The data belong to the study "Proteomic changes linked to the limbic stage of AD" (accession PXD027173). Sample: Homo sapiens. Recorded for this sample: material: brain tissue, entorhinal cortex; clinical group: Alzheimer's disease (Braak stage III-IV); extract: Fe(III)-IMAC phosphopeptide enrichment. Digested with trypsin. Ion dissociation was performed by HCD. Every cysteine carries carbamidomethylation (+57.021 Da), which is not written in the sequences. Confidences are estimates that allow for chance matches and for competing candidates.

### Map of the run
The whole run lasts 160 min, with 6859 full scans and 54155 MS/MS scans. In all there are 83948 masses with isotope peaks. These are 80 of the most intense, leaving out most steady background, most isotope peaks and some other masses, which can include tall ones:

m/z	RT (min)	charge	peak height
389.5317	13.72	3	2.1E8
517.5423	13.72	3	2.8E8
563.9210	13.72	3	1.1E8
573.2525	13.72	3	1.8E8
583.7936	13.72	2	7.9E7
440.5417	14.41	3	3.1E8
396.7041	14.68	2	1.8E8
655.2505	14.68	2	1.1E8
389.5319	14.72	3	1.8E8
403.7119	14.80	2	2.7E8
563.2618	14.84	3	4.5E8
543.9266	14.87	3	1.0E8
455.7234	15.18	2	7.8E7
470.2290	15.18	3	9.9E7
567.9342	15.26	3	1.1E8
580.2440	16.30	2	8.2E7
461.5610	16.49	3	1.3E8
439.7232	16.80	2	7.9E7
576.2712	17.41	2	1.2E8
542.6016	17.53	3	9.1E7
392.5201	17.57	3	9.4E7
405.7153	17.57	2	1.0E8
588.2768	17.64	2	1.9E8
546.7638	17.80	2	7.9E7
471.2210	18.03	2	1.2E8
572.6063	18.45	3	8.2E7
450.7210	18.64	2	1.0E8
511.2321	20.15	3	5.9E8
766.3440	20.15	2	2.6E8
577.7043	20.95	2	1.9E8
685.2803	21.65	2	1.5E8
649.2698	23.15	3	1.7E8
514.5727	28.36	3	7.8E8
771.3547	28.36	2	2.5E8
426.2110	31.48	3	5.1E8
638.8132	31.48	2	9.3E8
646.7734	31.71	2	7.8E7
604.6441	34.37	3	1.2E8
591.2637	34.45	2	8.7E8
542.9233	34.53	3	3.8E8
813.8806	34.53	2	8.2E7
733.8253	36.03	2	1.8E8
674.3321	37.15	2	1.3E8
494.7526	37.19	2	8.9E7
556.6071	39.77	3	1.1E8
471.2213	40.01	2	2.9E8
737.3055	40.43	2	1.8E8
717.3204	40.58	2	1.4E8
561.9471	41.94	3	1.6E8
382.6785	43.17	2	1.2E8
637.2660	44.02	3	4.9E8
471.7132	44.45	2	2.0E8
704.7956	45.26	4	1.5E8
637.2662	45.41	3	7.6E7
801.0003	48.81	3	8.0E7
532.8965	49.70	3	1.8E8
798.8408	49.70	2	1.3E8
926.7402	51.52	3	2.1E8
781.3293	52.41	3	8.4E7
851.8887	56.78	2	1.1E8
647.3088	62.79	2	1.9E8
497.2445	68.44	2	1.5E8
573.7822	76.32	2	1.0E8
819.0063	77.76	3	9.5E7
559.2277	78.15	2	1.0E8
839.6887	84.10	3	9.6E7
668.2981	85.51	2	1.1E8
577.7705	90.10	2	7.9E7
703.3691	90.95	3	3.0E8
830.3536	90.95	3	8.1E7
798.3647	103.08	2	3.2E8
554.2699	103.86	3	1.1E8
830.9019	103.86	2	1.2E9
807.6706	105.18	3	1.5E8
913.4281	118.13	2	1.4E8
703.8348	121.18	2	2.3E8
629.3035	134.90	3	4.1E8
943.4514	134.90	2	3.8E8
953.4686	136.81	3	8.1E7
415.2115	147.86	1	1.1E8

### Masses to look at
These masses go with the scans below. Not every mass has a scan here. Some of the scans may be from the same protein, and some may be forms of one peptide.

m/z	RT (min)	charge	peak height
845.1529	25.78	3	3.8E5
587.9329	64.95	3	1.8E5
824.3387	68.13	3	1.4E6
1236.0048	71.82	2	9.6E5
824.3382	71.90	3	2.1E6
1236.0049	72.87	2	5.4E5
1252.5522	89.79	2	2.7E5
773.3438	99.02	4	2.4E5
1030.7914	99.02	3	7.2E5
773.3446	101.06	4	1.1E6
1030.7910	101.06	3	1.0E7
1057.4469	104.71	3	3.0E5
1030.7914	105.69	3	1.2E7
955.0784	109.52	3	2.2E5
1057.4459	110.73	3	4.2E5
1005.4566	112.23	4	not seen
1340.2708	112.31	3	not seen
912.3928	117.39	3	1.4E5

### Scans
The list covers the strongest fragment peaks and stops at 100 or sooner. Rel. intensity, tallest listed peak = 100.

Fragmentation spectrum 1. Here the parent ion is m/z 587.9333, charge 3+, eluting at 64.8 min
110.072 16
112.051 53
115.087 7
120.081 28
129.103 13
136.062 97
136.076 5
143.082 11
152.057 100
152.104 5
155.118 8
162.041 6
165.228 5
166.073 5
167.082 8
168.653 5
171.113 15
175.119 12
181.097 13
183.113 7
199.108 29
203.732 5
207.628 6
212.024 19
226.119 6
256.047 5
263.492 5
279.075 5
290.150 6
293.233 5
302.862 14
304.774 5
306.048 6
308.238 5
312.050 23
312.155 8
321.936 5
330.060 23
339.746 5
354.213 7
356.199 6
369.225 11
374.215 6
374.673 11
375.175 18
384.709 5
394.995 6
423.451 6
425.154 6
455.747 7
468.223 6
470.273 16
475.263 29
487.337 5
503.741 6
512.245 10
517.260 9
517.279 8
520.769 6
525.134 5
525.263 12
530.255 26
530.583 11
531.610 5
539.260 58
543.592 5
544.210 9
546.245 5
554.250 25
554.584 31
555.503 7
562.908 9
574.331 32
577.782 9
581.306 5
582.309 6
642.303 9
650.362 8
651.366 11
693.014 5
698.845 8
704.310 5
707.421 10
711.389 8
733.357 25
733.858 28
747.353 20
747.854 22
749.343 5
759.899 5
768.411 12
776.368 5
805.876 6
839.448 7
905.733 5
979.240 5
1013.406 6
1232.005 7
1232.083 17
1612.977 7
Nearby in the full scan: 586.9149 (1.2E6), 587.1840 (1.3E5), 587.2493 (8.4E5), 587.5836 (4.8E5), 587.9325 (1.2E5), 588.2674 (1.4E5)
Call: TPS(ph)LEDEAAGHVTQAR
Probability correct: 85%
Competing matches: T(ph)PSLEDEAAGHVTQAR (prob. 10%)
The fragments leave the site open.
Source protein: a variant or close relative of Microtubule-associated protein tau (MAPT, P10636)
Fragment annotation for the first candidate: y1 = 175.119, y3 = 374.215, y4 = 475.263, y5 = 574.331, y6 = 711.389, y6²⁺ = 356.199, y7 = 768.411, y7²⁺ = 384.709, y8 = 839.448, y9²⁺ = 455.747, y11²⁺ = 577.782, y12²⁺ = 642.303, y13²⁺ = 698.845, y15³⁺ = 554.250, b2 = 199.108, y14-H3PO4²⁺ = 733.357, b2-H2O = 181.097, a2 = 171.113, immonium H = 110.072, y15³⁺+i = 554.584, y14-H3PO4²⁺+i = 733.858

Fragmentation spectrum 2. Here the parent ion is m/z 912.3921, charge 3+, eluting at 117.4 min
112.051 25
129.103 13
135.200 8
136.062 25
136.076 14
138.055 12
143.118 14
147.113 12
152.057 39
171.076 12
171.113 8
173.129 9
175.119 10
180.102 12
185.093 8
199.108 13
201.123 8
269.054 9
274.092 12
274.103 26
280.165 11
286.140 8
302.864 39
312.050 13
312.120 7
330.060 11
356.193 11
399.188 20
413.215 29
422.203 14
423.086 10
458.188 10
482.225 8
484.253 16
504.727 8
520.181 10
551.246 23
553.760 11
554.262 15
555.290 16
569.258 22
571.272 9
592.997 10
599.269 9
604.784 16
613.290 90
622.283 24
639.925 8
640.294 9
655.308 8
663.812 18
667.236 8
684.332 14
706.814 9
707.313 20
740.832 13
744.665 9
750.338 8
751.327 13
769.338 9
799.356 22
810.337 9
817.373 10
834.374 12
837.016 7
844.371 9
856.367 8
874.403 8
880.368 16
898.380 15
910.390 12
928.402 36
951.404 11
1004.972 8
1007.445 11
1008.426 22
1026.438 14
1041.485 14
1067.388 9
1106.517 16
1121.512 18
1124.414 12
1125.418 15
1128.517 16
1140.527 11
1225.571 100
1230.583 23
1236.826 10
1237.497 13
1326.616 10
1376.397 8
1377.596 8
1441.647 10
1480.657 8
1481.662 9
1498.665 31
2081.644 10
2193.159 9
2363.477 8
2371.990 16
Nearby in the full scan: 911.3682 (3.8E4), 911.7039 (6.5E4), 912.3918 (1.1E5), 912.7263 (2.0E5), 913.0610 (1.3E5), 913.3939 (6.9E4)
Call: ST(ph)PTAEAEEAGIGDTPSLEDEAAGHVT
Probability correct: 65%
Competing matches: S(ph)TPTAEAEEAGIGDTPSLEDEAAGHVT (prob. 20%); STPT(ph)AEAEEAGIGDTPSLEDEAAGHVT (prob. 15%)
The fragments leave the site open.
Source protein: a variant or close relative of Microtubule-associated protein tau (MAPT, P10636)
Fragment annotation for the first candidate: y3 = 356.193, y4 = 413.215, y5 = 484.253, y6 = 555.290, y7 = 684.332, y8 = 799.356, y9 = 928.402, y10 = 1041.485, y11 = 1128.517, y12 = 1225.571, y12²⁺ = 613.290, y13 = 1326.616, y13²⁺ = 663.812, y14 = 1441.647, y15 = 1498.665, b2 = 269.054, b6 = 667.236, b10 = 1067.388, b11 = 1124.414, b12 = 1237.497, y2-H2O = 201.123, y9-H2O = 910.390, y15-H2O = 1480.657, y15-H2O²⁺ = 740.832, b2-H3PO4 = 171.076, b5-H2O = 520.181, b6-H3PO4 = 569.258, b7-H3PO4 = 640.294, b8-H3PO4 = 769.338, b9-H3PO4 = 898.380, b11-H3PO4 = 1026.438, GI-CO internal = 143.118, GI internal = 171.113, PS internal = 185.093, PT internal = 199.108, GDT internal = 274.103, IGD internal = 286.140, PTAE internal = 399.188, PTAEAE internal = 599.269, b11+i = 1125.418, y15-H2O+i = 1481.662

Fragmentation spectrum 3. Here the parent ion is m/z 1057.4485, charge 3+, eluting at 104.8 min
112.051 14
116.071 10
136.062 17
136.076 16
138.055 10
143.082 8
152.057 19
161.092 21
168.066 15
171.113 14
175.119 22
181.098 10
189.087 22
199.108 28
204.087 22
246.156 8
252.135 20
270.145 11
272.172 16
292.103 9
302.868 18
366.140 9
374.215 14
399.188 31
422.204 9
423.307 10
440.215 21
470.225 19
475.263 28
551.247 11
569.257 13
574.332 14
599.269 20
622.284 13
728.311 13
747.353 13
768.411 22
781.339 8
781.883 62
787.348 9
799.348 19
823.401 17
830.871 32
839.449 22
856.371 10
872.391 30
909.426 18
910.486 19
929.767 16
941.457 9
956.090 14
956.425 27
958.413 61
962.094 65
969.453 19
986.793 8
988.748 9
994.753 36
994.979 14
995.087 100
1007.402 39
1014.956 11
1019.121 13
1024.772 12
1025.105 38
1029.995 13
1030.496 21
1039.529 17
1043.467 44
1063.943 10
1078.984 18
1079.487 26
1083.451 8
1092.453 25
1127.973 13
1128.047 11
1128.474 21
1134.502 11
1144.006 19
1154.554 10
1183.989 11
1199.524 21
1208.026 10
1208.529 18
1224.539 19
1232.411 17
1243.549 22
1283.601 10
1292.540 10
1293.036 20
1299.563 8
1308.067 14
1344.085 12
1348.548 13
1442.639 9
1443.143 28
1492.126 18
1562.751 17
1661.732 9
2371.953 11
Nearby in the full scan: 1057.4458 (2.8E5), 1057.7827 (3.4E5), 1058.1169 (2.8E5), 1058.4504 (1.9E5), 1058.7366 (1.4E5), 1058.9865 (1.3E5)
Compared with scan 1, this peptide measures about 1408.55 Da heavier. Recurring here: that scan's y1, y3, y4, y5, y7 and y8.
Call: STPTAEAEEAGIGDT(ph)PS(ph)LEDEAAGHVTQAR
Probability correct: 99%
Competing matches: n/a
Source protein: a variant or close relative of Microtubule-associated protein tau (MAPT, P10636)
Fragment annotation: y1 = 175.119, y2 = 246.156, y3 = 374.215, y4 = 475.263, y5 = 574.332, y7 = 768.411, y8 = 839.449, y9 = 910.486, y10 = 1039.529, y11 = 1154.554, y12 = 1283.601, y15²⁺ = 830.871, y18²⁺ = 1007.402, y19²⁺ = 1063.943, y20²⁺ = 1092.453, y21²⁺ = 1127.973, y24²⁺ = 1292.540, y28³⁺ = 994.753, b2 = 189.087, b8 = 787.348, b26²⁺ = 1348.548, y15-H3PO4 = 1562.751, y15-H3PO4²⁺ = 781.883, y16-H3PO4²⁺ = 872.391, y18-H3PO4²⁺ = 958.413, y19-H3PO4²⁺ = 1014.956, y20-H3PO4²⁺ = 1043.467, y20-H2O²⁺ = 1083.451, y21-H3PO4²⁺ = 1078.984, y22-NH3²⁺ = 1183.989, y23-H3PO4²⁺ = 1208.026, y24-H3PO4²⁺ = 1243.549, y25-H3PO4²⁺ = 1308.067, y28-H3PO4²⁺ = 1442.639, b5-H2O = 440.215, b6-H2O = 569.257, a2 = 161.092, PTA-H2O internal = 252.135, PTA internal = 270.145, PTAE internal = 399.188, PTAEA internal = 470.225, PTAEAE internal = 599.269, y28³⁺+i = 995.087, y21-H3PO4²⁺+i = 1079.487, y21²⁺+i = 1128.474, y23-H3PO4²⁺+i = 1208.529, y24²⁺+i = 1293.036, y28-H3PO4²⁺+i = 1443.143

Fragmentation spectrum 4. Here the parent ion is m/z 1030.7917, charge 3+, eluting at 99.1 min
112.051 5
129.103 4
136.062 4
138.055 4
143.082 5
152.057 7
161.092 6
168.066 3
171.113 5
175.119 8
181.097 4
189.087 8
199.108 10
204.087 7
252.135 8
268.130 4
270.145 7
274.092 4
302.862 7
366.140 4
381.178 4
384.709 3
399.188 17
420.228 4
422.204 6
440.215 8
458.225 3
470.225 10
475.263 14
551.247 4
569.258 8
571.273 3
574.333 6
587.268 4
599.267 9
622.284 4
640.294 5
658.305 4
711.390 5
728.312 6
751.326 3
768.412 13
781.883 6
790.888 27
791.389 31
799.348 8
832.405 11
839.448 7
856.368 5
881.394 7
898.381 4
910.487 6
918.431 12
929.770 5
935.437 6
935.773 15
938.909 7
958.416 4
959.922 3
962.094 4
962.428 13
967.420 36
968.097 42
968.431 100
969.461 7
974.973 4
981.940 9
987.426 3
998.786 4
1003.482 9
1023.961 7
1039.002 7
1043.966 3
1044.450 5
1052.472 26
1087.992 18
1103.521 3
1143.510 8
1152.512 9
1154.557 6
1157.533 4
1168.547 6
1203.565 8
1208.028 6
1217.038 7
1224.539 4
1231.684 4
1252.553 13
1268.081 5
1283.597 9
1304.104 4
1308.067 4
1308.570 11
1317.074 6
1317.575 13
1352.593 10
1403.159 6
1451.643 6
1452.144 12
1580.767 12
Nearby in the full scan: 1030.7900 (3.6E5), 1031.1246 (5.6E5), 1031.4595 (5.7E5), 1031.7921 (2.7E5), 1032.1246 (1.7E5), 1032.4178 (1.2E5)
Against scan 3, the neutral mass is about 79.97 Da lighter. The peaks in common include that scan's y1, y4, y5, y7, y8, y9, y11 and y12. Shifted by that mass, divided by the ion's charge: scan 3's y15²⁺ to 790.888, y18²⁺ to 967.420, y19²⁺ to 1023.961, y20²⁺ to 1052.472, y21²⁺ to 1087.992.
Call: STPTAEAEEAGIGDT(ph)PSLEDEAAGHVTQAR
Probability correct: 98%
Competing matches: n/a
Source protein: a variant or close relative of Microtubule-associated protein tau (MAPT, P10636)
Fragment annotation: y1 = 175.119, y4 = 475.263, y5 = 574.333, y6 = 711.390, y7 = 768.412, y7²⁺ = 384.709, y8 = 839.448, y8²⁺ = 420.228, y9 = 910.487, y11 = 1154.557, y12 = 1283.597, y15 = 1580.767, y15²⁺ = 790.888, y16²⁺ = 881.394, y17²⁺ = 938.909, y18²⁺ = 967.420, y19²⁺ = 1023.961, y20²⁺ = 1052.472, y21²⁺ = 1087.992, y22²⁺ = 1152.512, y23²⁺ = 1217.038, y24²⁺ = 1252.553, y25²⁺ = 1317.074, y26²⁺ = 1352.593, y28²⁺ = 1451.643, y28³⁺ = 968.097, b2 = 189.087, b5 = 458.225, b6 = 587.268, b7 = 658.305, b10 = 987.426, b11 = 1044.450, b12 = 1157.533, y15-H2O²⁺ = 781.883, y16-H3PO4²⁺ = 832.405, y18-H3PO4²⁺ = 918.431, y18-H2O²⁺ = 958.416, y19-H3PO4²⁺ = 974.973, y20-H3PO4²⁺ = 1003.482, y20-NH3²⁺ = 1043.966, y21-H3PO4²⁺ = 1039.002, y22-H3PO4²⁺ = 1103.521, y22-H2O²⁺ = 1143.510, y23-H2O²⁺ = 1208.028, y24-H3PO4²⁺ = 1203.565, y25-H3PO4²⁺ = 1268.081, y25-H2O²⁺ = 1308.067, b3-H2O = 268.130, b5-H2O = 440.215, b6-H2O = 569.258, b7-H2O = 640.294, b9-H2O = 898.381, a2 = 161.092, AA internal = 143.082, GI internal = 171.113, TP-H2O internal = 181.097, TP internal = 199.108, PTA-H2O internal = 252.135, PTA internal = 270.145, PTAE internal = 399.188, PTAEA internal = 470.225, PTAEAE internal = 599.267, y15²⁺+i = 791.389, y28³⁺+i = 968.431, y25-H2O²⁺+i = 1308.570, y25²⁺+i = 1317.575, y28²⁺+i = 1452.144

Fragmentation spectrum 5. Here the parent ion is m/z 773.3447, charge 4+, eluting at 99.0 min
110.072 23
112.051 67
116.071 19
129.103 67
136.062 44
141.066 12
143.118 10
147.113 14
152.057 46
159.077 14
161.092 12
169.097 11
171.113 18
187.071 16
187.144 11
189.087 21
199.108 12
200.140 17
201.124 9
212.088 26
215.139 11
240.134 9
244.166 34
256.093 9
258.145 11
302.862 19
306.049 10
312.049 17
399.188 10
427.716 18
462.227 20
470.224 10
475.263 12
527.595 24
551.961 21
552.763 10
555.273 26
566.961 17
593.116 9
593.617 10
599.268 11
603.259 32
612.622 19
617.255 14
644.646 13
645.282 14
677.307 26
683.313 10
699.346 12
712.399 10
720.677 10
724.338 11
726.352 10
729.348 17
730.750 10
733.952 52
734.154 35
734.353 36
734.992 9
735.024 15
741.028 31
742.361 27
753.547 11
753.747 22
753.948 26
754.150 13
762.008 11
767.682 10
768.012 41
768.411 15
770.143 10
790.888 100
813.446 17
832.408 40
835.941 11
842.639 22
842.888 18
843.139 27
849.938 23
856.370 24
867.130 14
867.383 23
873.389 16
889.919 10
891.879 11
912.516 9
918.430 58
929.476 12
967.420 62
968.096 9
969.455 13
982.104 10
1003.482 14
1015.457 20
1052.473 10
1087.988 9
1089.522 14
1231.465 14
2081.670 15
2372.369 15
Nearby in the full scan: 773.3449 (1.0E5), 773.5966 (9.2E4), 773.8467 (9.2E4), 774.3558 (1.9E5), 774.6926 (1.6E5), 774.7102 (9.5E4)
Same neutral mass as scan 4, at another charge and at about the same time. Shared peaks include scan 4's b2, y4, y7, y15²⁺, y18²⁺, y20²⁺, y21²⁺ and y28³⁺.
Call: STPTAEAEEAGIGDT(ph)PSLEDEAAGHVTQAR
Probability correct: 90%
Competing matches: n/a
Source protein: a variant or close relative of Microtubule-associated protein tau (MAPT, P10636)
Fragment annotation: y4 = 475.263, y7 = 768.411, y14²⁺ = 742.361, y15²⁺ = 790.888, y15³⁺ = 527.595, y18²⁺ = 967.420, y18³⁺ = 645.282, y20²⁺ = 1052.473, y21²⁺ = 1087.988, y28³⁺ = 968.096, b2 = 189.087, y16-H3PO4²⁺ = 832.408, y17-H3PO4²⁺ = 889.919, y18-H3PO4²⁺ = 918.430, y19-NH3²⁺ = 1015.457, y20-H3PO4²⁺ = 1003.482, a2 = 161.092, a3 = 258.145, PTAE internal = 399.188, PTAEA internal = 470.224, PTAEAE internal = 599.268, immonium H = 110.072

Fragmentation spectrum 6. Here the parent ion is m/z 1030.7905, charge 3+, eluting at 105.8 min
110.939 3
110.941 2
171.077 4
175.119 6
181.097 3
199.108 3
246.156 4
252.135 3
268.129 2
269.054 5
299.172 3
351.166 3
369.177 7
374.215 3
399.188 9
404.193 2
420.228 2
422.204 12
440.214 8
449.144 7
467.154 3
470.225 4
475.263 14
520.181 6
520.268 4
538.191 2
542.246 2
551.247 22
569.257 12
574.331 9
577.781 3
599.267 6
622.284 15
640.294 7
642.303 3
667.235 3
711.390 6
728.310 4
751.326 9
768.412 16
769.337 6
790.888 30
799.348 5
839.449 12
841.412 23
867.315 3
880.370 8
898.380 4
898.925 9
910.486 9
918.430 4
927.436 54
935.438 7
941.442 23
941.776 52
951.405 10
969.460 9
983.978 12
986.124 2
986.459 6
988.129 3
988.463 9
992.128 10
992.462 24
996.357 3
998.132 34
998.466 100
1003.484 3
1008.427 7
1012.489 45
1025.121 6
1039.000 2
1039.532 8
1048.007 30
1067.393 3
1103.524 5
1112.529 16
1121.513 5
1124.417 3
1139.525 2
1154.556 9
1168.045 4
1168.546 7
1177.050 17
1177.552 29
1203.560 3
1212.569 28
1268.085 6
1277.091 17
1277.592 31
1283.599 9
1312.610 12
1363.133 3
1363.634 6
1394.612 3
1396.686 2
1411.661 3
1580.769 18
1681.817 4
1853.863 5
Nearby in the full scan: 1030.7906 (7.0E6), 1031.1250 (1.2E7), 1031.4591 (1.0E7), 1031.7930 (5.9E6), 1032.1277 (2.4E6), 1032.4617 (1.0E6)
The same neutral mass as scan 5, in a different charge state, but 7 min later. A modification may sit on another residue here, which would move the fragments between the two sites. Recurring here: scan 5's y4, y7 and y15²⁺.
Call: ST(ph)PTAEAEEAGIGDTPSLEDEAAGHVTQAR
Probability correct: 85%
Competing matches: S(ph)TPTAEAEEAGIGDTPSLEDEAAGHVTQAR (prob. 10%)
The fragments leave the site open.
Source protein: a variant or close relative of Microtubule-associated protein tau (MAPT, P10636)
Fragment annotation for the first candidate: y1 = 175.119, y2 = 246.156, y3 = 374.215, y4 = 475.263, y5 = 574.331, y6 = 711.390, y7 = 768.412, y8 = 839.449, y8²⁺ = 420.228, y9 = 910.486, y10 = 1039.532, y10²⁺ = 520.268, y11 = 1154.556, y11²⁺ = 577.781, y12 = 1283.599, y12²⁺ = 642.303, y13 = 1396.686, y15 = 1580.769, y15²⁺ = 790.888, y16 = 1681.817, y16²⁺ = 841.412, y17²⁺ = 898.925, y18 = 1853.863, y18²⁺ = 927.436, y19²⁺ = 983.978, y20²⁺ = 1012.489, y21²⁺ = 1048.007, y22²⁺ = 1112.529, y23²⁺ = 1177.050, y24²⁺ = 1212.569, y25²⁺ = 1277.091, y26²⁺ = 1312.610, y27²⁺ = 1363.133, y28²⁺ = 1411.661, y28³⁺ = 941.442, b2 = 269.054, b4 = 467.154, b5 = 538.191, b6 = 667.235, b8 = 867.315, b9 = 996.357, b10 = 1067.393, b11 = 1124.417, y18-H2O²⁺ = 918.430, y20-H2O²⁺ = 1003.484, y21-H2O²⁺ = 1039.000, y22-H2O²⁺ = 1103.524, y23-H2O²⁺ = 1168.045, y23-NH3²⁺ = 1168.546, y24-H2O²⁺ = 1203.560, y25-H2O²⁺ = 1268.085, b2-H3PO4 = 171.077, b3-H3PO4 = 268.129, b4-H3PO4 = 369.177, b4-H2O = 449.144, b5-H3PO4 = 440.214, b5-H2O = 520.181, b6-H3PO4 = 569.257, b7-H3PO4 = 640.294, b8-H3PO4 = 769.337, b9-H3PO4 = 898.380, b12-H3PO4 = 1139.525, precursor-H3PO4³⁺ = 998.132, precursor-NH3³⁺ = 1025.121, PT-H2O internal = 181.097, PT internal = 199.108, AGIG internal = 299.172, PTAE internal = 399.188, PTAEA internal = 470.225, PSLED internal = 542.246, PTAEAE internal = 599.267, y28³⁺+i = 941.776, precursor-H3PO4³⁺+i = 998.466, y23²⁺+i = 1177.552, y25²⁺+i = 1277.592, y27²⁺+i = 1363.634

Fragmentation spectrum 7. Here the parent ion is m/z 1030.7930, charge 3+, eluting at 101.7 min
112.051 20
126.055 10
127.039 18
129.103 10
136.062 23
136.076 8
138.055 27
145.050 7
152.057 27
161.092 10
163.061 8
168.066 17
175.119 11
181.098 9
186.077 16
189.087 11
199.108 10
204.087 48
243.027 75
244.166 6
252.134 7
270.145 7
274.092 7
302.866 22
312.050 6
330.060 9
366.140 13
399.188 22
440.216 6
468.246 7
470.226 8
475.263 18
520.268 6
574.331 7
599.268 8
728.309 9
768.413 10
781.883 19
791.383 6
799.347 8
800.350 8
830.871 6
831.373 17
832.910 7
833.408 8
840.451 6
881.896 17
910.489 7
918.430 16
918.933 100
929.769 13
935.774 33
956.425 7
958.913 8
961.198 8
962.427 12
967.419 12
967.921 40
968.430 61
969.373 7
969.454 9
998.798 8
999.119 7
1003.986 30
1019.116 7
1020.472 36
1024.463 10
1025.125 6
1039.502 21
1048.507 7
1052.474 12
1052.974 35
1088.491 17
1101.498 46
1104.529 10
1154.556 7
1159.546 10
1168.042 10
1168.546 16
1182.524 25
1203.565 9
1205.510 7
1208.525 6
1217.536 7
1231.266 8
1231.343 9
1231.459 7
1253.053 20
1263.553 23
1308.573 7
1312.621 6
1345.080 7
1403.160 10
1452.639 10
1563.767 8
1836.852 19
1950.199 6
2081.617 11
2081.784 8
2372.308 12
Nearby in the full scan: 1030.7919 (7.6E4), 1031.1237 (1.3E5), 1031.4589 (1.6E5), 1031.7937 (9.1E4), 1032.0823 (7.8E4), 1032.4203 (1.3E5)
Same precursor as scan 4, but 3 min later. A modification may sit on another residue here, which would move the fragments between the two sites. Shared peaks include that scan's y1, y4, y5, y7, y9, y11, y18²⁺ and y20²⁺.
Call: STPTAEAEEAGIGDTPS(ph)LEDEAAGHVTQAR
Probability correct: 90%
Competing matches: n/a
Source protein: a variant or close relative of Microtubule-associated protein tau (MAPT, P10636)
Fragment annotation: y1 = 175.119, y4 = 475.263, y5 = 574.331, y7 = 768.413, y9 = 910.489, y10²⁺ = 520.268, y11 = 1154.556, y15²⁺ = 830.871, y18²⁺ = 967.419, y20²⁺ = 1052.474, b2 = 189.087, y15-H3PO4²⁺ = 781.883, y18-H3PO4²⁺ = 918.430, y18-NH3²⁺ = 958.913, y23-H3PO4²⁺ = 1168.042, y23-NH3²⁺ = 1208.525, y24-H3PO4²⁺ = 1203.565, b5-H2O = 440.216, a2 = 161.092, precursor-NH3³⁺ = 1025.125, y23-H3PO4²⁺+i = 1168.546

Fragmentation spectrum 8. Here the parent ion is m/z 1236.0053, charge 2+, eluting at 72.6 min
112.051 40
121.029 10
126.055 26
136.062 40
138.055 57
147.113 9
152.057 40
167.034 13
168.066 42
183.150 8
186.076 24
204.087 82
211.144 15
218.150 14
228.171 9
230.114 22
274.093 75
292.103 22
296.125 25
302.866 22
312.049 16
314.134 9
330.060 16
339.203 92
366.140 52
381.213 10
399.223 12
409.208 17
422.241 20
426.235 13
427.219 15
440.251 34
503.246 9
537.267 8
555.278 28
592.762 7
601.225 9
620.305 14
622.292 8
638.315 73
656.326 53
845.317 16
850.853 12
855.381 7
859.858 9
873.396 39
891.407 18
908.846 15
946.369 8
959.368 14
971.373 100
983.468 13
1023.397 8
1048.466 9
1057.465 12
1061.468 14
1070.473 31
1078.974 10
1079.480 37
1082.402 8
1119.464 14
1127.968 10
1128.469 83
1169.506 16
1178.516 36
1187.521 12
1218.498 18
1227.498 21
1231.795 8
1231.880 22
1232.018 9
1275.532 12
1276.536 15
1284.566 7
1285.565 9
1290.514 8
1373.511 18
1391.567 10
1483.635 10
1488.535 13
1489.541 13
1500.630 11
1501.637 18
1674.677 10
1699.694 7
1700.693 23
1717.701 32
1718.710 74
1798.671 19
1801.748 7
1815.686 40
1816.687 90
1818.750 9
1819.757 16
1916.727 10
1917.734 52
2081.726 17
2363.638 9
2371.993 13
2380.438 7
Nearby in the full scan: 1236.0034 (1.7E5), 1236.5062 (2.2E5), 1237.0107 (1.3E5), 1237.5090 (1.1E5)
Call: ESPLQTPTEDGSEEPGSETS(ph)DAK
Probability correct: 60%
Competing matches: ESPLQTPTEDGSEEPGSET(ph)SDAK (prob. 35%)
The fragments leave the site open.
Source protein: Microtubule-associated protein tau (MAPT, P10636)
Fragment annotation for the first candidate: y1 = 147.113, y2 = 218.150, y5 = 601.225, y9 = 971.373, y13 = 1373.511, y14 = 1488.535, y17 = 1815.686, y18 = 1916.727, y21²⁺ = 1127.968, b3 = 314.134, b4 = 427.219, b5 = 555.278, b6 = 656.326, b9 = 983.468, b14 = 1500.630, y5-H3PO4 = 503.246, y9-H3PO4 = 873.396, y10-H2O = 1082.402, y13-H3PO4 = 1275.532, y17-H3PO4 = 1717.701, y17-NH3 = 1798.671, y18-H3PO4 = 1818.750, y21-H3PO4²⁺ = 1078.974, y21-NH3²⁺ = 1119.464, b3-H2O = 296.125, b4-H2O = 409.208, b5-H2O = 537.267, b6-H2O = 638.315, a4 = 399.223, precursor-NH3²⁺ = 1227.498, PLQ internal = 339.203, SPLQ internal = 426.235, PLQT internal = 440.251, y13-H3PO4+i = 1276.536, y14+i = 1489.541, b14+i = 1501.637, y18-H3PO4+i = 1819.757

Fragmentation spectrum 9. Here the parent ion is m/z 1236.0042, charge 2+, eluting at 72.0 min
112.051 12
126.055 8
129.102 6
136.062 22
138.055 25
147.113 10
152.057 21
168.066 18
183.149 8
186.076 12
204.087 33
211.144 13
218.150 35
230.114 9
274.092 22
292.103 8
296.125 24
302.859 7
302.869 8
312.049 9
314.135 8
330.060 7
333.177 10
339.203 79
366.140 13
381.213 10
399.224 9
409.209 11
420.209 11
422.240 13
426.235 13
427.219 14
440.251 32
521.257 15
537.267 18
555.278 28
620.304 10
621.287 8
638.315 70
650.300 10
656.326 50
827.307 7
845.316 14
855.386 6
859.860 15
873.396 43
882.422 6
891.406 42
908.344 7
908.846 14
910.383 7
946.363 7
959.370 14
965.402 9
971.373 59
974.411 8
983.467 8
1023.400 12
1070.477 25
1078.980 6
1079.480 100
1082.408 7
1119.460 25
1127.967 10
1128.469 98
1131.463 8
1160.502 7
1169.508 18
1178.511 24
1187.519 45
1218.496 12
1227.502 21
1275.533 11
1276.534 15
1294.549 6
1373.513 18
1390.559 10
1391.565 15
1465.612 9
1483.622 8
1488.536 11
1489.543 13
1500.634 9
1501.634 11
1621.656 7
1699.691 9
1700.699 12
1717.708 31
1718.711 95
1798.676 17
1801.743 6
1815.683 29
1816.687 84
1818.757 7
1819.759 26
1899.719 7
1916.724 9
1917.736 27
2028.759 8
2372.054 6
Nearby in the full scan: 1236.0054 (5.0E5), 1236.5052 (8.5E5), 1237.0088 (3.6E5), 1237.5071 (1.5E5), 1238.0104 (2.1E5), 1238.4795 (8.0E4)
Call: ESPLQTPTEDGSEEPGS(ph)ETSDAK
Probability correct: 99%
Competing matches: n/a
Source protein: Microtubule-associated protein tau (MAPT, P10636)
Fragment annotation: y1 = 147.113, y2 = 218.150, y3 = 333.177, y4 = 420.209, y5 = 521.257, y6 = 650.300, y9 = 971.373, y13 = 1373.513, y14 = 1488.536, y17 = 1815.683, y17²⁺ = 908.344, y18 = 1916.724, y21²⁺ = 1127.967, b3 = 314.135, b4 = 427.219, b5 = 555.278, b6 = 656.326, b9 = 983.467, b14 = 1500.634, y1-H2O = 129.102, y9-H3PO4 = 873.396, y10-H2O = 1082.408, y13-H3PO4 = 1275.533, y14-H3PO4 = 1390.559, y17-H3PO4 = 1717.708, y18-H3PO4 = 1818.757, y18-NH3 = 1899.719, y21-H3PO4²⁺ = 1078.980, y21-NH3²⁺ = 1119.460, b3-H2O = 296.125, b4-H2O = 409.209, b5-H2O = 537.267, b6-H2O = 638.315, a4 = 399.224, PLQ internal = 339.203, SPLQ internal = 426.235, PLQT internal = 440.251, y17²⁺+i = 908.846, y13-H3PO4+i = 1276.534, y14-H3PO4+i = 1391.565, y14+i = 1489.543, b14+i = 1501.634

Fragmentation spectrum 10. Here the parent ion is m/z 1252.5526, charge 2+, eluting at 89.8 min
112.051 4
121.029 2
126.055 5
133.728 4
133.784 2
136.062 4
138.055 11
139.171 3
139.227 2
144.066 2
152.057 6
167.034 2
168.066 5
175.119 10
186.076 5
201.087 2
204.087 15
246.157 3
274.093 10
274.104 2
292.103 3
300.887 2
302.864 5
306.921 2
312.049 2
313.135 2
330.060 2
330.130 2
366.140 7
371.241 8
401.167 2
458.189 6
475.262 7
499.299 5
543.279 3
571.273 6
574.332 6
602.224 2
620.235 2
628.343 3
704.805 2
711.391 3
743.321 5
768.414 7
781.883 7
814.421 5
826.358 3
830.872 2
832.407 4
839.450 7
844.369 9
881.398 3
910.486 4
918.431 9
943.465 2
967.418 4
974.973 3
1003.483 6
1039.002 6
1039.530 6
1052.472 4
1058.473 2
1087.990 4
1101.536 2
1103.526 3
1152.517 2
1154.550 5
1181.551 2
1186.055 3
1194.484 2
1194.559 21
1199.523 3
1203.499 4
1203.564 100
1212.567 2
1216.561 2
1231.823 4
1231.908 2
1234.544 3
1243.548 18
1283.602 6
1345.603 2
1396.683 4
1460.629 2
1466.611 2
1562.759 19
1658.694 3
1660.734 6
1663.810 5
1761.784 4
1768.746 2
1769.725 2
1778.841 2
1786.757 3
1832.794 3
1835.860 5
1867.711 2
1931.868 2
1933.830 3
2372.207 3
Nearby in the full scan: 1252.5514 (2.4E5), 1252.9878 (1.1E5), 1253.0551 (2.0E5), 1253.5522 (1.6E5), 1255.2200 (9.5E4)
Relative to scan 6, this peptide measures about 586.26 Da lighter. Shared peaks include that scan's y6, y7, y8, y9, y10, y11, y12 and y13.
Call: AEEAGIGDTPS(ph)LEDEAAGHVTQAR
Probability correct: 99%
Competing matches: n/a
Source protein: a variant or close relative of Microtubule-associated protein tau (MAPT, P10636)
Fragment annotation: y1 = 175.119, y2 = 246.157, y4 = 475.262, y5 = 574.332, y6 = 711.391, y7 = 768.414, y8 = 839.450, y9 = 910.486, y10 = 1039.530, y11 = 1154.550, y12 = 1283.602, y13 = 1396.683, y15 = 1660.734, y15²⁺ = 830.872, y16 = 1761.784, y16²⁺ = 881.398, y18 = 1933.830, y18²⁺ = 967.418, y20²⁺ = 1052.472, y21²⁺ = 1087.990, y22²⁺ = 1152.517, b2 = 201.087, b3 = 330.130, b4 = 401.167, b5 = 458.189, b6 = 571.273, b8 = 743.321, b9 = 844.369, y15-H3PO4 = 1562.759, y15-H3PO4²⁺ = 781.883, y16-H3PO4 = 1663.810, y16-H3PO4²⁺ = 832.407, y17-H3PO4 = 1778.841, y18-H3PO4 = 1835.860, y18-H3PO4²⁺ = 918.431, y19-H3PO4²⁺ = 974.973, y20-H3PO4²⁺ = 1003.483, y21-H3PO4²⁺ = 1039.002, y22-H3PO4²⁺ = 1103.526, b9-H2O = 826.358, b12-H2O = 1203.499, b19-H3PO4 = 1832.794, b20-H3PO4 = 1931.868, a6 = 543.279, precursor-H3PO4²⁺ = 1203.564, precursor-H2O²⁺ = 1243.548, GDT internal = 274.104

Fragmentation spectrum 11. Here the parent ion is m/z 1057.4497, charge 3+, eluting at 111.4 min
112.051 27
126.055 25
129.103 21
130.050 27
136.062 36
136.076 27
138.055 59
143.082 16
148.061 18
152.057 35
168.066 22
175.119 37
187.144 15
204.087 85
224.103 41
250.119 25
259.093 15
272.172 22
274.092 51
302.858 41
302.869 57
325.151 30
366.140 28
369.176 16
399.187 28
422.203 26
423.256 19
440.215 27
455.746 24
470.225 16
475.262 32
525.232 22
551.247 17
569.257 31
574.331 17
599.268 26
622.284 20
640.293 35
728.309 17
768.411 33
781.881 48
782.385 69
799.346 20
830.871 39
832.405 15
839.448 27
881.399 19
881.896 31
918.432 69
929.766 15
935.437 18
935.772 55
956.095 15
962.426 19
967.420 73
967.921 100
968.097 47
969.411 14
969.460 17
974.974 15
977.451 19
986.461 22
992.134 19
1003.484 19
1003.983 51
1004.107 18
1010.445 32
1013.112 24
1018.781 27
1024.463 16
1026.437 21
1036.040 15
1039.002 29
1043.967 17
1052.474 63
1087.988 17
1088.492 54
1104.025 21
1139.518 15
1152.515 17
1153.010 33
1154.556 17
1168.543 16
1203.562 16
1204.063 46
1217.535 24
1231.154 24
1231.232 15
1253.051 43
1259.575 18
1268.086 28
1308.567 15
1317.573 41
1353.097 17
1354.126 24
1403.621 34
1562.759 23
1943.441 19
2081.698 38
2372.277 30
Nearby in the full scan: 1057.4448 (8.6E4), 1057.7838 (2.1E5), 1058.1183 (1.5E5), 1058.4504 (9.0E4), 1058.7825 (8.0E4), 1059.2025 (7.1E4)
The same precursor as scan 3, but 7 min later. A modification may sit on another residue here, which would move the fragments between the two sites. The peaks in common include that scan's y1, y4, y5, y7, y8, y11 and y15²⁺.
Call: S(ph)TPTAEAEEAGIGDTPS(ph)LEDEAAGHVTQAR
Probability correct: 55%
Competing matches: ST(ph)PTAEAEEAGIGDTPS(ph)LEDEAAGHVTQAR (prob. 35%)
The fragments leave the site open.
Source protein: a variant or close relative of Microtubule-associated protein tau (MAPT, P10636)
Fragment annotation for the first candidate: y1 = 175.119, y4 = 475.262, y5 = 574.331, y7 = 768.411, y8 = 839.448, y9²⁺ = 455.746, y11 = 1154.556, y15²⁺ = 830.871, y16²⁺ = 881.399, y18²⁺ = 967.420, y20²⁺ = 1052.474, y21²⁺ = 1087.988, y22²⁺ = 1152.515, y28³⁺ = 968.097, y15-H3PO4 = 1562.759, y15-H3PO4²⁺ = 781.881, y16-H3PO4²⁺ = 832.405, y18-H3PO4²⁺ = 918.432, y19-H3PO4²⁺ = 974.974, y20-H3PO4²⁺ = 1003.484, y20-NH3²⁺ = 1043.967, y21-H3PO4²⁺ = 1039.002, y24-H3PO4²⁺ = 1203.562, y25-H3PO4²⁺ = 1268.086, y25-NH3²⁺ = 1308.567, y27-H3PO4²⁺ = 1354.126, b4-H3PO4 = 369.176, b5-H3PO4 = 440.215, b6-H3PO4 = 569.257, b7-H3PO4 = 640.293, b10-H3PO4 = 969.411, b11-H3PO4 = 1026.437, b12-H3PO4 = 1139.518, PTAE internal = 399.187, PTAEA internal = 470.225, PTAEAE internal = 599.268, y15-H3PO4²⁺+i = 782.385, y16²⁺+i = 881.896, y18²⁺+i = 967.921, y22²⁺+i = 1153.010

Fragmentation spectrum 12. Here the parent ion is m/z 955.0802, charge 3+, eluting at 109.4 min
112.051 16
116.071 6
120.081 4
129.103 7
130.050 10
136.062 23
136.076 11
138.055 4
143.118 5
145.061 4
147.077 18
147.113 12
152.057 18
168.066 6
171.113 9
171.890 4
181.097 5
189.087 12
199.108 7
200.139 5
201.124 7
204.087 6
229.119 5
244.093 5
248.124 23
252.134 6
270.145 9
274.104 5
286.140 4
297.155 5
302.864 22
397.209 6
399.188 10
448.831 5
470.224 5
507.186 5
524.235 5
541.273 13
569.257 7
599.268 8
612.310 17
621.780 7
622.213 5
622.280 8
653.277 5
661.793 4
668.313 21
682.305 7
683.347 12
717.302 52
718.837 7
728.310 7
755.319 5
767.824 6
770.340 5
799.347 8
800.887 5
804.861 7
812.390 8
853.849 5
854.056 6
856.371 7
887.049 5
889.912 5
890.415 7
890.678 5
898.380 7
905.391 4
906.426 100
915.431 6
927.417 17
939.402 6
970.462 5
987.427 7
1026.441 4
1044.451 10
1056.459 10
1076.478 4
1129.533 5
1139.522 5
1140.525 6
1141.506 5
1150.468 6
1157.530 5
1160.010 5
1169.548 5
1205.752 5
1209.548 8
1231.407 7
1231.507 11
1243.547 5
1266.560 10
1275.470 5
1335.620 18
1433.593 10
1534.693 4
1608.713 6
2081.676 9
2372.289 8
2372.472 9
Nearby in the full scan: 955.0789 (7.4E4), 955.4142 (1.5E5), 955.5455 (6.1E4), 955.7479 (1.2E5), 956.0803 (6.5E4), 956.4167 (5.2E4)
Against scan 6, the neutral mass is about 227.13 Da lighter. Shifted by that mass: scan 6's y4 to 248.124 (y2 here), y7 to 541.273 (y5 here), y8 to 612.310 (y6 here), y9 to 683.347 (y7 here), y10 to 812.390 (y8 here).
Call: STPTAEAEEAGIGDTPS(ph)LEDEAAGHVTQ
Probability correct: 99%
Competing matches: n/a
Source protein: a variant or close relative of Microtubule-associated protein tau (MAPT, P10636)
Fragment annotation: y1 = 147.077, y2 = 248.124, y5 = 541.273, y6 = 612.310, y7 = 683.347, y8 = 812.390, y9 = 927.417, y10 = 1056.459, y11 = 1169.548, y13 = 1433.593, y13²⁺ = 717.302, y14²⁺ = 767.824, y16²⁺ = 853.849, b2 = 189.087, b3 = 286.140, b10 = 987.427, b11 = 1044.451, b12 = 1157.530, y1-NH3 = 130.050, y13-H3PO4 = 1335.620, y13-H3PO4²⁺ = 668.313, y14-H3PO4²⁺ = 718.837, y16-H3PO4 = 1608.713, y16-H3PO4²⁺ = 804.861, y18-H3PO4²⁺ = 889.912, b6-H2O = 569.257, b9-H2O = 898.380, b11-H2O = 1026.441, b12-H2O = 1139.522, a12 = 1129.533, PTA-H2O internal = 252.134, PTA internal = 270.145, GDT internal = 274.104, PTAE internal = 399.188, PTAEA internal = 470.224, PS(ph)LE internal = 507.186, PTAEAE internal = 599.268, PS(ph)LED internal = 622.213, y18-H3PO4²⁺+i = 890.415, b12-H2O+i = 1140.525

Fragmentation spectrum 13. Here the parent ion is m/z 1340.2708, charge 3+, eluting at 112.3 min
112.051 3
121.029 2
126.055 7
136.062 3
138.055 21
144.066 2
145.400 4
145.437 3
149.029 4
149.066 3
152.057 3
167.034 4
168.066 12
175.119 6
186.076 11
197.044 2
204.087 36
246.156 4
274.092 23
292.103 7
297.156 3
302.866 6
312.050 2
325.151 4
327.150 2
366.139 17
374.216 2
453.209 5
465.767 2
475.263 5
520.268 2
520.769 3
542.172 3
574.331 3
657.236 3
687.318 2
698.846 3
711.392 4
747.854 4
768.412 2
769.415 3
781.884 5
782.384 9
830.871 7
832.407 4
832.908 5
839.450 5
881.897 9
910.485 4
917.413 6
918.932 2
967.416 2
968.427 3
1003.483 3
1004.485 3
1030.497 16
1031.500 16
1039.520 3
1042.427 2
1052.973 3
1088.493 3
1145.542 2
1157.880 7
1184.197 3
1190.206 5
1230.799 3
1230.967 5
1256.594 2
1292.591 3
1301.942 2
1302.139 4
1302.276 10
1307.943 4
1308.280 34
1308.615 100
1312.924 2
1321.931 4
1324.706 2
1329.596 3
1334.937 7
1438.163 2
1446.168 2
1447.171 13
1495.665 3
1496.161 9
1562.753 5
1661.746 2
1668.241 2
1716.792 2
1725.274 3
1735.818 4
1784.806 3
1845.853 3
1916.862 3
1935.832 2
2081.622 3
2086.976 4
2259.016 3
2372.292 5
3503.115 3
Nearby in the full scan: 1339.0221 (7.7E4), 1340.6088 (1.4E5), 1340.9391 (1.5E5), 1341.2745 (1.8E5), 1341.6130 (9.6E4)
Against scan 10, this peptide measures about 1514.70 Da heavier. The peaks in common include that scan's y5, y6, y7, y8, y9, y10, y15²⁺ and y18²⁺.
Call: (pyro)-QAAAQPHTEIPEGTTAEEAGIGDTPS(ph)LEDEAAGHVTQAR
Probability correct: 99%
Competing matches: n/a
Source protein: a variant or close relative of Microtubule-associated protein tau (MAPT, P10636)
Fragment annotation: y1 = 175.119, y2 = 246.156, y3 = 374.216, y4 = 475.263, y5 = 574.331, y6 = 711.392, y7 = 768.412, y8 = 839.450, y9 = 910.485, y10 = 1039.520, y10²⁺ = 520.268, y13²⁺ = 698.846, y15²⁺ = 830.871, y18²⁺ = 967.416, b4 = 325.151, b5 = 453.209, b7 = 687.318, b9 = 917.413, b10 = 1030.497, b12 = 1256.594, y15-H3PO4 = 1562.753, y15-H3PO4²⁺ = 781.884, y16-H3PO4²⁺ = 832.407, y20-H3PO4²⁺ = 1003.483, y29-H3PO4²⁺ = 1446.168, a4 = 297.156, y10²⁺+i = 520.769, y15-H3PO4²⁺+i = 782.384, y16-H3PO4²⁺+i = 832.908, b10+i = 1031.500

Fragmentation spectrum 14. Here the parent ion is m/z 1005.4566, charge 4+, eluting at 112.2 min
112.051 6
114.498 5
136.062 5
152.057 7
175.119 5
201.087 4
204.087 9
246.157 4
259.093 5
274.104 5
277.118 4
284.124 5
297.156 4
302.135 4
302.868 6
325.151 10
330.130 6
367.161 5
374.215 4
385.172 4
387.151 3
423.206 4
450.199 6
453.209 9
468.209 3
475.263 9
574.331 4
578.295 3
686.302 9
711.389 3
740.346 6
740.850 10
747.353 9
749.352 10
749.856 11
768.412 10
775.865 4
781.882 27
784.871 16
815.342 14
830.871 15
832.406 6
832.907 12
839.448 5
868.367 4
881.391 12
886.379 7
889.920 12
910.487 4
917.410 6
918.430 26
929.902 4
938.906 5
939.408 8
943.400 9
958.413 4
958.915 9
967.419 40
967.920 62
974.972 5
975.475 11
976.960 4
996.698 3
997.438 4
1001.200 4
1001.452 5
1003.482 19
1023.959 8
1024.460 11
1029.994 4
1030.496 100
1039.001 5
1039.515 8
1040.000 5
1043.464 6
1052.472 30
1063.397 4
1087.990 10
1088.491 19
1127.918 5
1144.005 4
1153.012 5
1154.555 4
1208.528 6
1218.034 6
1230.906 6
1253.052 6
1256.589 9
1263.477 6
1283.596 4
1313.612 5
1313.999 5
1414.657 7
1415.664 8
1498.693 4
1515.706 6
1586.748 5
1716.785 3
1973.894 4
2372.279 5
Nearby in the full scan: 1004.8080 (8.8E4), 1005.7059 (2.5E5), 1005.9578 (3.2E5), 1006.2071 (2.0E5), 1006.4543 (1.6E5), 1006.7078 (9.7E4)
The same neutral mass as scan 13, at another charge and at about the same time. Shared peaks include scan 13's y4, y5, y6, y7, y8, y9, y15²⁺ and y18²⁺.
Call: (pyro)-QAAAQPHTEIPEGTTAEEAGIGDTPS(ph)LEDEAAGHVTQAR
Probability correct: 99%
Competing matches: n/a
Source protein: a variant or close relative of Microtubule-associated protein tau (MAPT, P10636)
Fragment annotation: y1 = 175.119, y2 = 246.157, y3 = 374.215, y4 = 475.263, y5 = 574.331, y6 = 711.389, y7 = 768.412, y8 = 839.448, y9 = 910.487, y11 = 1154.555, y12 = 1283.596, y15²⁺ = 830.871, y16²⁺ = 881.391, y17²⁺ = 938.906, y18²⁺ = 967.419, y19²⁺ = 1023.959, y20²⁺ = 1052.472, y21²⁺ = 1087.990, b4 = 325.151, b5 = 453.209, b9 = 917.410, b10 = 1030.496, b12 = 1256.589, b13 = 1313.612, b14 = 1414.657, b15 = 1515.706, b16 = 1586.748, y15-H3PO4²⁺ = 781.882, y16-H3PO4²⁺ = 832.406, y17-H3PO4²⁺ = 889.920, y17-H2O²⁺ = 929.902, y18-H3PO4²⁺ = 918.430, y18-H2O²⁺ = 958.413, y19-H3PO4²⁺ = 974.972, y20-H3PO4²⁺ = 1003.482, y20-H2O²⁺ = 1043.464, y21-H3PO4²⁺ = 1039.001, y22-NH3²⁺ = 1144.005, y23-NH3²⁺ = 1208.528, b15-NH3 = 1498.693, b15-H2O²⁺ = 749.352, b16-H2O²⁺ = 784.871, a4 = 297.156, precursor-NH3⁴⁺ = 1001.200, AE internal = 201.087, EE internal = 259.093, GDT internal = 274.104, PEG internal = 284.124, TAE internal = 302.135, AEE internal = 330.130, PEGT internal = 385.172, EEAG internal = 387.151, PHTEI internal = 578.295, b15-H2O²⁺+i = 749.856, y16-H3PO4²⁺+i = 832.907, y17²⁺+i = 939.408, y18-H2O²⁺+i = 958.915, y18²⁺+i = 967.920, y19-H3PO4²⁺+i = 975.475, precursor-NH3⁴⁺+i = 1001.452, y19²⁺+i = 1024.460, y21²⁺+i = 1088.491, b14+i = 1415.664

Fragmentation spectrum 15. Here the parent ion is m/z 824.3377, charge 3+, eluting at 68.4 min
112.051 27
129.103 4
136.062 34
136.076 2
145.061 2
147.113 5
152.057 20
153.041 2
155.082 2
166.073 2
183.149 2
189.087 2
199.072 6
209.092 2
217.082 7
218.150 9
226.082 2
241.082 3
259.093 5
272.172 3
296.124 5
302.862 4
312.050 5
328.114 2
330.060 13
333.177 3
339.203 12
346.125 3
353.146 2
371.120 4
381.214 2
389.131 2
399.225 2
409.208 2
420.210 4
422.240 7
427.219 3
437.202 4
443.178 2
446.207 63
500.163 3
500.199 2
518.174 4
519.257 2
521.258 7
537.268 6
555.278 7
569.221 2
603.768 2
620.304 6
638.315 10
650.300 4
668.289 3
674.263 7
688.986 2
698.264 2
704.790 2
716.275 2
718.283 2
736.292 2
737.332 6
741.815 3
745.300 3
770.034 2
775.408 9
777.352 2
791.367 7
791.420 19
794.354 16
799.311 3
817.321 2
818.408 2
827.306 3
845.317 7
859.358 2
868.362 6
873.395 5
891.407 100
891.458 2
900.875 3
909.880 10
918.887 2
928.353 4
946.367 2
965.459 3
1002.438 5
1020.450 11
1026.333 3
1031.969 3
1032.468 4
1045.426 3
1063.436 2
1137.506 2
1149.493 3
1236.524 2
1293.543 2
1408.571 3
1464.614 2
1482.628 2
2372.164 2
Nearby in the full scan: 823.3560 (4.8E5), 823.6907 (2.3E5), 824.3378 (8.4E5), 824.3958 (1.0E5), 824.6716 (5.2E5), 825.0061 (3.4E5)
Same neutral mass as scan 9, in a different charge state, but 4 min earlier. A modification may sit on another residue here, which would move the fragments between the two sites. Recurring here: scan 9's b4, b5, y1, y2, y3, y4, y5 and y6.
Call: ESPLQT(ph)PTEDGSEEPGSETSDAK
Probability correct: 99%
Competing matches: n/a
Source protein: Microtubule-associated protein tau (MAPT, P10636)
Fragment annotation: y1 = 147.113, y2 = 218.150, y3 = 333.177, y4 = 420.210, y5 = 521.258, y6 = 650.300, y7 = 737.332, y8 = 794.354, y9 = 891.407, y9²⁺ = 446.207, y10 = 1020.450, y11 = 1149.493, y12 = 1236.524, y13 = 1293.543, y14 = 1408.571, y14²⁺ = 704.790, y17²⁺ = 868.362, b2 = 217.082, b4 = 427.219, b5 = 555.278, b6 = 736.292, b9 = 1063.436, y1-H2O = 129.103, y9-H2O = 873.395, y9-H2O²⁺ = 437.202, y10-H2O = 1002.438, y17-H2O²⁺ = 859.358, y18-H3PO4²⁺ = 909.880, b2-H2O = 199.072, b3-H2O = 296.124, b4-H2O = 409.208, b5-H2O = 537.268, b6-H3PO4 = 638.315, b6-H2O = 718.283, b9-H3PO4 = 965.459, b9-H2O = 1045.426, b11-H3PO4 = 1137.506, b14-H3PO4 = 1482.628, a2 = 189.087, a4 = 399.225, GS internal = 145.061, PG internal = 155.082, EE-H2O internal = 241.082, EE internal = 259.093, TED-H2O internal = 328.114, PLQ internal = 339.203, TED internal = 346.125, EDGS internal = 389.131, PTED internal = 443.178, PTEDG internal = 500.199

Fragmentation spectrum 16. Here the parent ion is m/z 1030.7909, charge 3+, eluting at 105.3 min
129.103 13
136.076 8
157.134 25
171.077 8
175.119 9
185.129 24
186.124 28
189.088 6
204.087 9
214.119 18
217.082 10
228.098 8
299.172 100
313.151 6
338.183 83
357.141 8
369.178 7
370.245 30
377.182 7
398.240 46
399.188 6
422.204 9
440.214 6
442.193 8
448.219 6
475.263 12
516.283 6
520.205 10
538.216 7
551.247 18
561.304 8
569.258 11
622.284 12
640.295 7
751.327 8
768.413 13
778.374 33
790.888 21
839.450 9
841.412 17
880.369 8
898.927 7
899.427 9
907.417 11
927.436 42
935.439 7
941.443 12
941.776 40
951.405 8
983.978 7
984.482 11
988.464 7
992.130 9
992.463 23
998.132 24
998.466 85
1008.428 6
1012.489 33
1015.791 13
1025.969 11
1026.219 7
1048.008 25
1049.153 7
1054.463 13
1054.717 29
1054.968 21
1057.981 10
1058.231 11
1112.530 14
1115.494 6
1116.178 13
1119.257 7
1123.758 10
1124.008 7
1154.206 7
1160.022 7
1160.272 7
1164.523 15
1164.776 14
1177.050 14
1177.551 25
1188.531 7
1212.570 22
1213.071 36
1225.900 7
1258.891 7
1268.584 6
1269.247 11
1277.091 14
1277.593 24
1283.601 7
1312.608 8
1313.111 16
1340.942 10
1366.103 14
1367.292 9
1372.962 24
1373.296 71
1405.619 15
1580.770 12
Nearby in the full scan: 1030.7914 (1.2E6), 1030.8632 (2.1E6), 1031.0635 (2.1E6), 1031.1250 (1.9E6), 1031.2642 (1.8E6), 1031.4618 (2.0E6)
Call: S(ph)TPTAEAEEAGIGDTPSLEDEAAGHVTQAR
Probability correct: 45%
Competing matches: ST(ph)PTAEAEEAGIGDTPSLEDEAAGHVTQAR (prob. 30%); STPT(ph)AEAEEAGIGDTPSLEDEAAGHVTQAR (prob. 20%)
The fragments leave the site open.
Source protein: a variant or close relative of Microtubule-associated protein tau (MAPT, P10636)
Fragment annotation for the first candidate: y1 = 175.119, y4 = 475.263, y7 = 768.413, y8 = 839.450, y12 = 1283.601, y15 = 1580.770, y15²⁺ = 790.888, y16²⁺ = 841.412, y17²⁺ = 898.927, y18²⁺ = 927.436, y19²⁺ = 983.978, y20²⁺ = 1012.489, y21²⁺ = 1048.008, y22²⁺ = 1112.530, y23²⁺ = 1177.050, y24²⁺ = 1212.570, y25²⁺ = 1277.091, y26²⁺ = 1312.608, y28³⁺ = 941.443, y25-NH3²⁺ = 1268.584, b2-H3PO4 = 171.077, b4-H3PO4 = 369.178, b5-H3PO4 = 440.214, b6-H3PO4 = 569.258, b7-H3PO4 = 640.295, precursor-H3PO4³⁺ = 998.132, AGIG internal = 299.172, HVT internal = 338.183, PTAE internal = 399.188, y17²⁺+i = 899.427, y28³⁺+i = 941.776, y19²⁺+i = 984.482, y23²⁺+i = 1177.551, y24²⁺+i = 1213.071, y25²⁺+i = 1277.593, y26²⁺+i = 1313.111

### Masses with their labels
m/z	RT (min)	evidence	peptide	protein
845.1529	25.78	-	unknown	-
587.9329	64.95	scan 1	TPS(ph)LEDEAAGHVTQAR (site uncertain)	a variant or close relative of MAPT
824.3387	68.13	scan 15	ESPLQT(ph)PTEDGSEEPGSETSDAK	MAPT
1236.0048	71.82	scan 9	ESPLQTPTEDGSEEPGS(ph)ETSDAK	MAPT
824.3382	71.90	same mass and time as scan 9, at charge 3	ESPLQTPTEDGSEEPGS(ph)ETSDAK	MAPT
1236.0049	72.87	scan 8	ESPLQTPTEDGSEEPGSETS(ph)DAK (site uncertain)	MAPT
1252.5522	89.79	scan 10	AEEAGIGDTPS(ph)LEDEAAGHVTQAR	a variant or close relative of MAPT
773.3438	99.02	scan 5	STPTAEAEEAGIGDT(ph)PSLEDEAAGHVTQAR	a variant or close relative of MAPT
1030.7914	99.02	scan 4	STPTAEAEEAGIGDT(ph)PSLEDEAAGHVTQAR	a variant or close relative of MAPT
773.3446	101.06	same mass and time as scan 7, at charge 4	STPTAEAEEAGIGDTPS(ph)LEDEAAGHVTQAR	a variant or close relative of MAPT
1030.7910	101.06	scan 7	STPTAEAEEAGIGDTPS(ph)LEDEAAGHVTQAR	a variant or close relative of MAPT
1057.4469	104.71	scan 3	STPTAEAEEAGIGDT(ph)PS(ph)LEDEAAGHVTQAR	a variant or close relative of MAPT
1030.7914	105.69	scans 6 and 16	ST(ph)PTAEAEEAGIGDTPSLEDEAAGHVTQAR (site uncertain)	a variant or close relative of MAPT
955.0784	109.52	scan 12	STPTAEAEEAGIGDTPS(ph)LEDEAAGHVTQ	a variant or close relative of MAPT
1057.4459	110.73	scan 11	S(ph)TPTAEAEEAGIGDTPS(ph)LEDEAAGHVTQAR (site uncertain)	a variant or close relative of MAPT
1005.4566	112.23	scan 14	(pyro)-QAAAQPHTEIPEGTTAEEAGIGDTPS(ph)LEDEAAGHVTQAR	a variant or close relative of MAPT
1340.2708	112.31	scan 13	(pyro)-QAAAQPHTEIPEGTTAEEAGIGDTPS(ph)LEDEAAGHVTQAR	a variant or close relative of MAPT
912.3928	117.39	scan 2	ST(ph)PTAEAEEAGIGDTPSLEDEAAGHVT (site uncertain)	a variant or close relative of MAPT

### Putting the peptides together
- Scans 1, 2, 3, 4, 5, 6, 7, 8, 9, 10, 11, 12, 13, 14, 15 and 16: 7 peptides of Microtubule-associated protein tau (MAPT, P10636) or of its close relatives.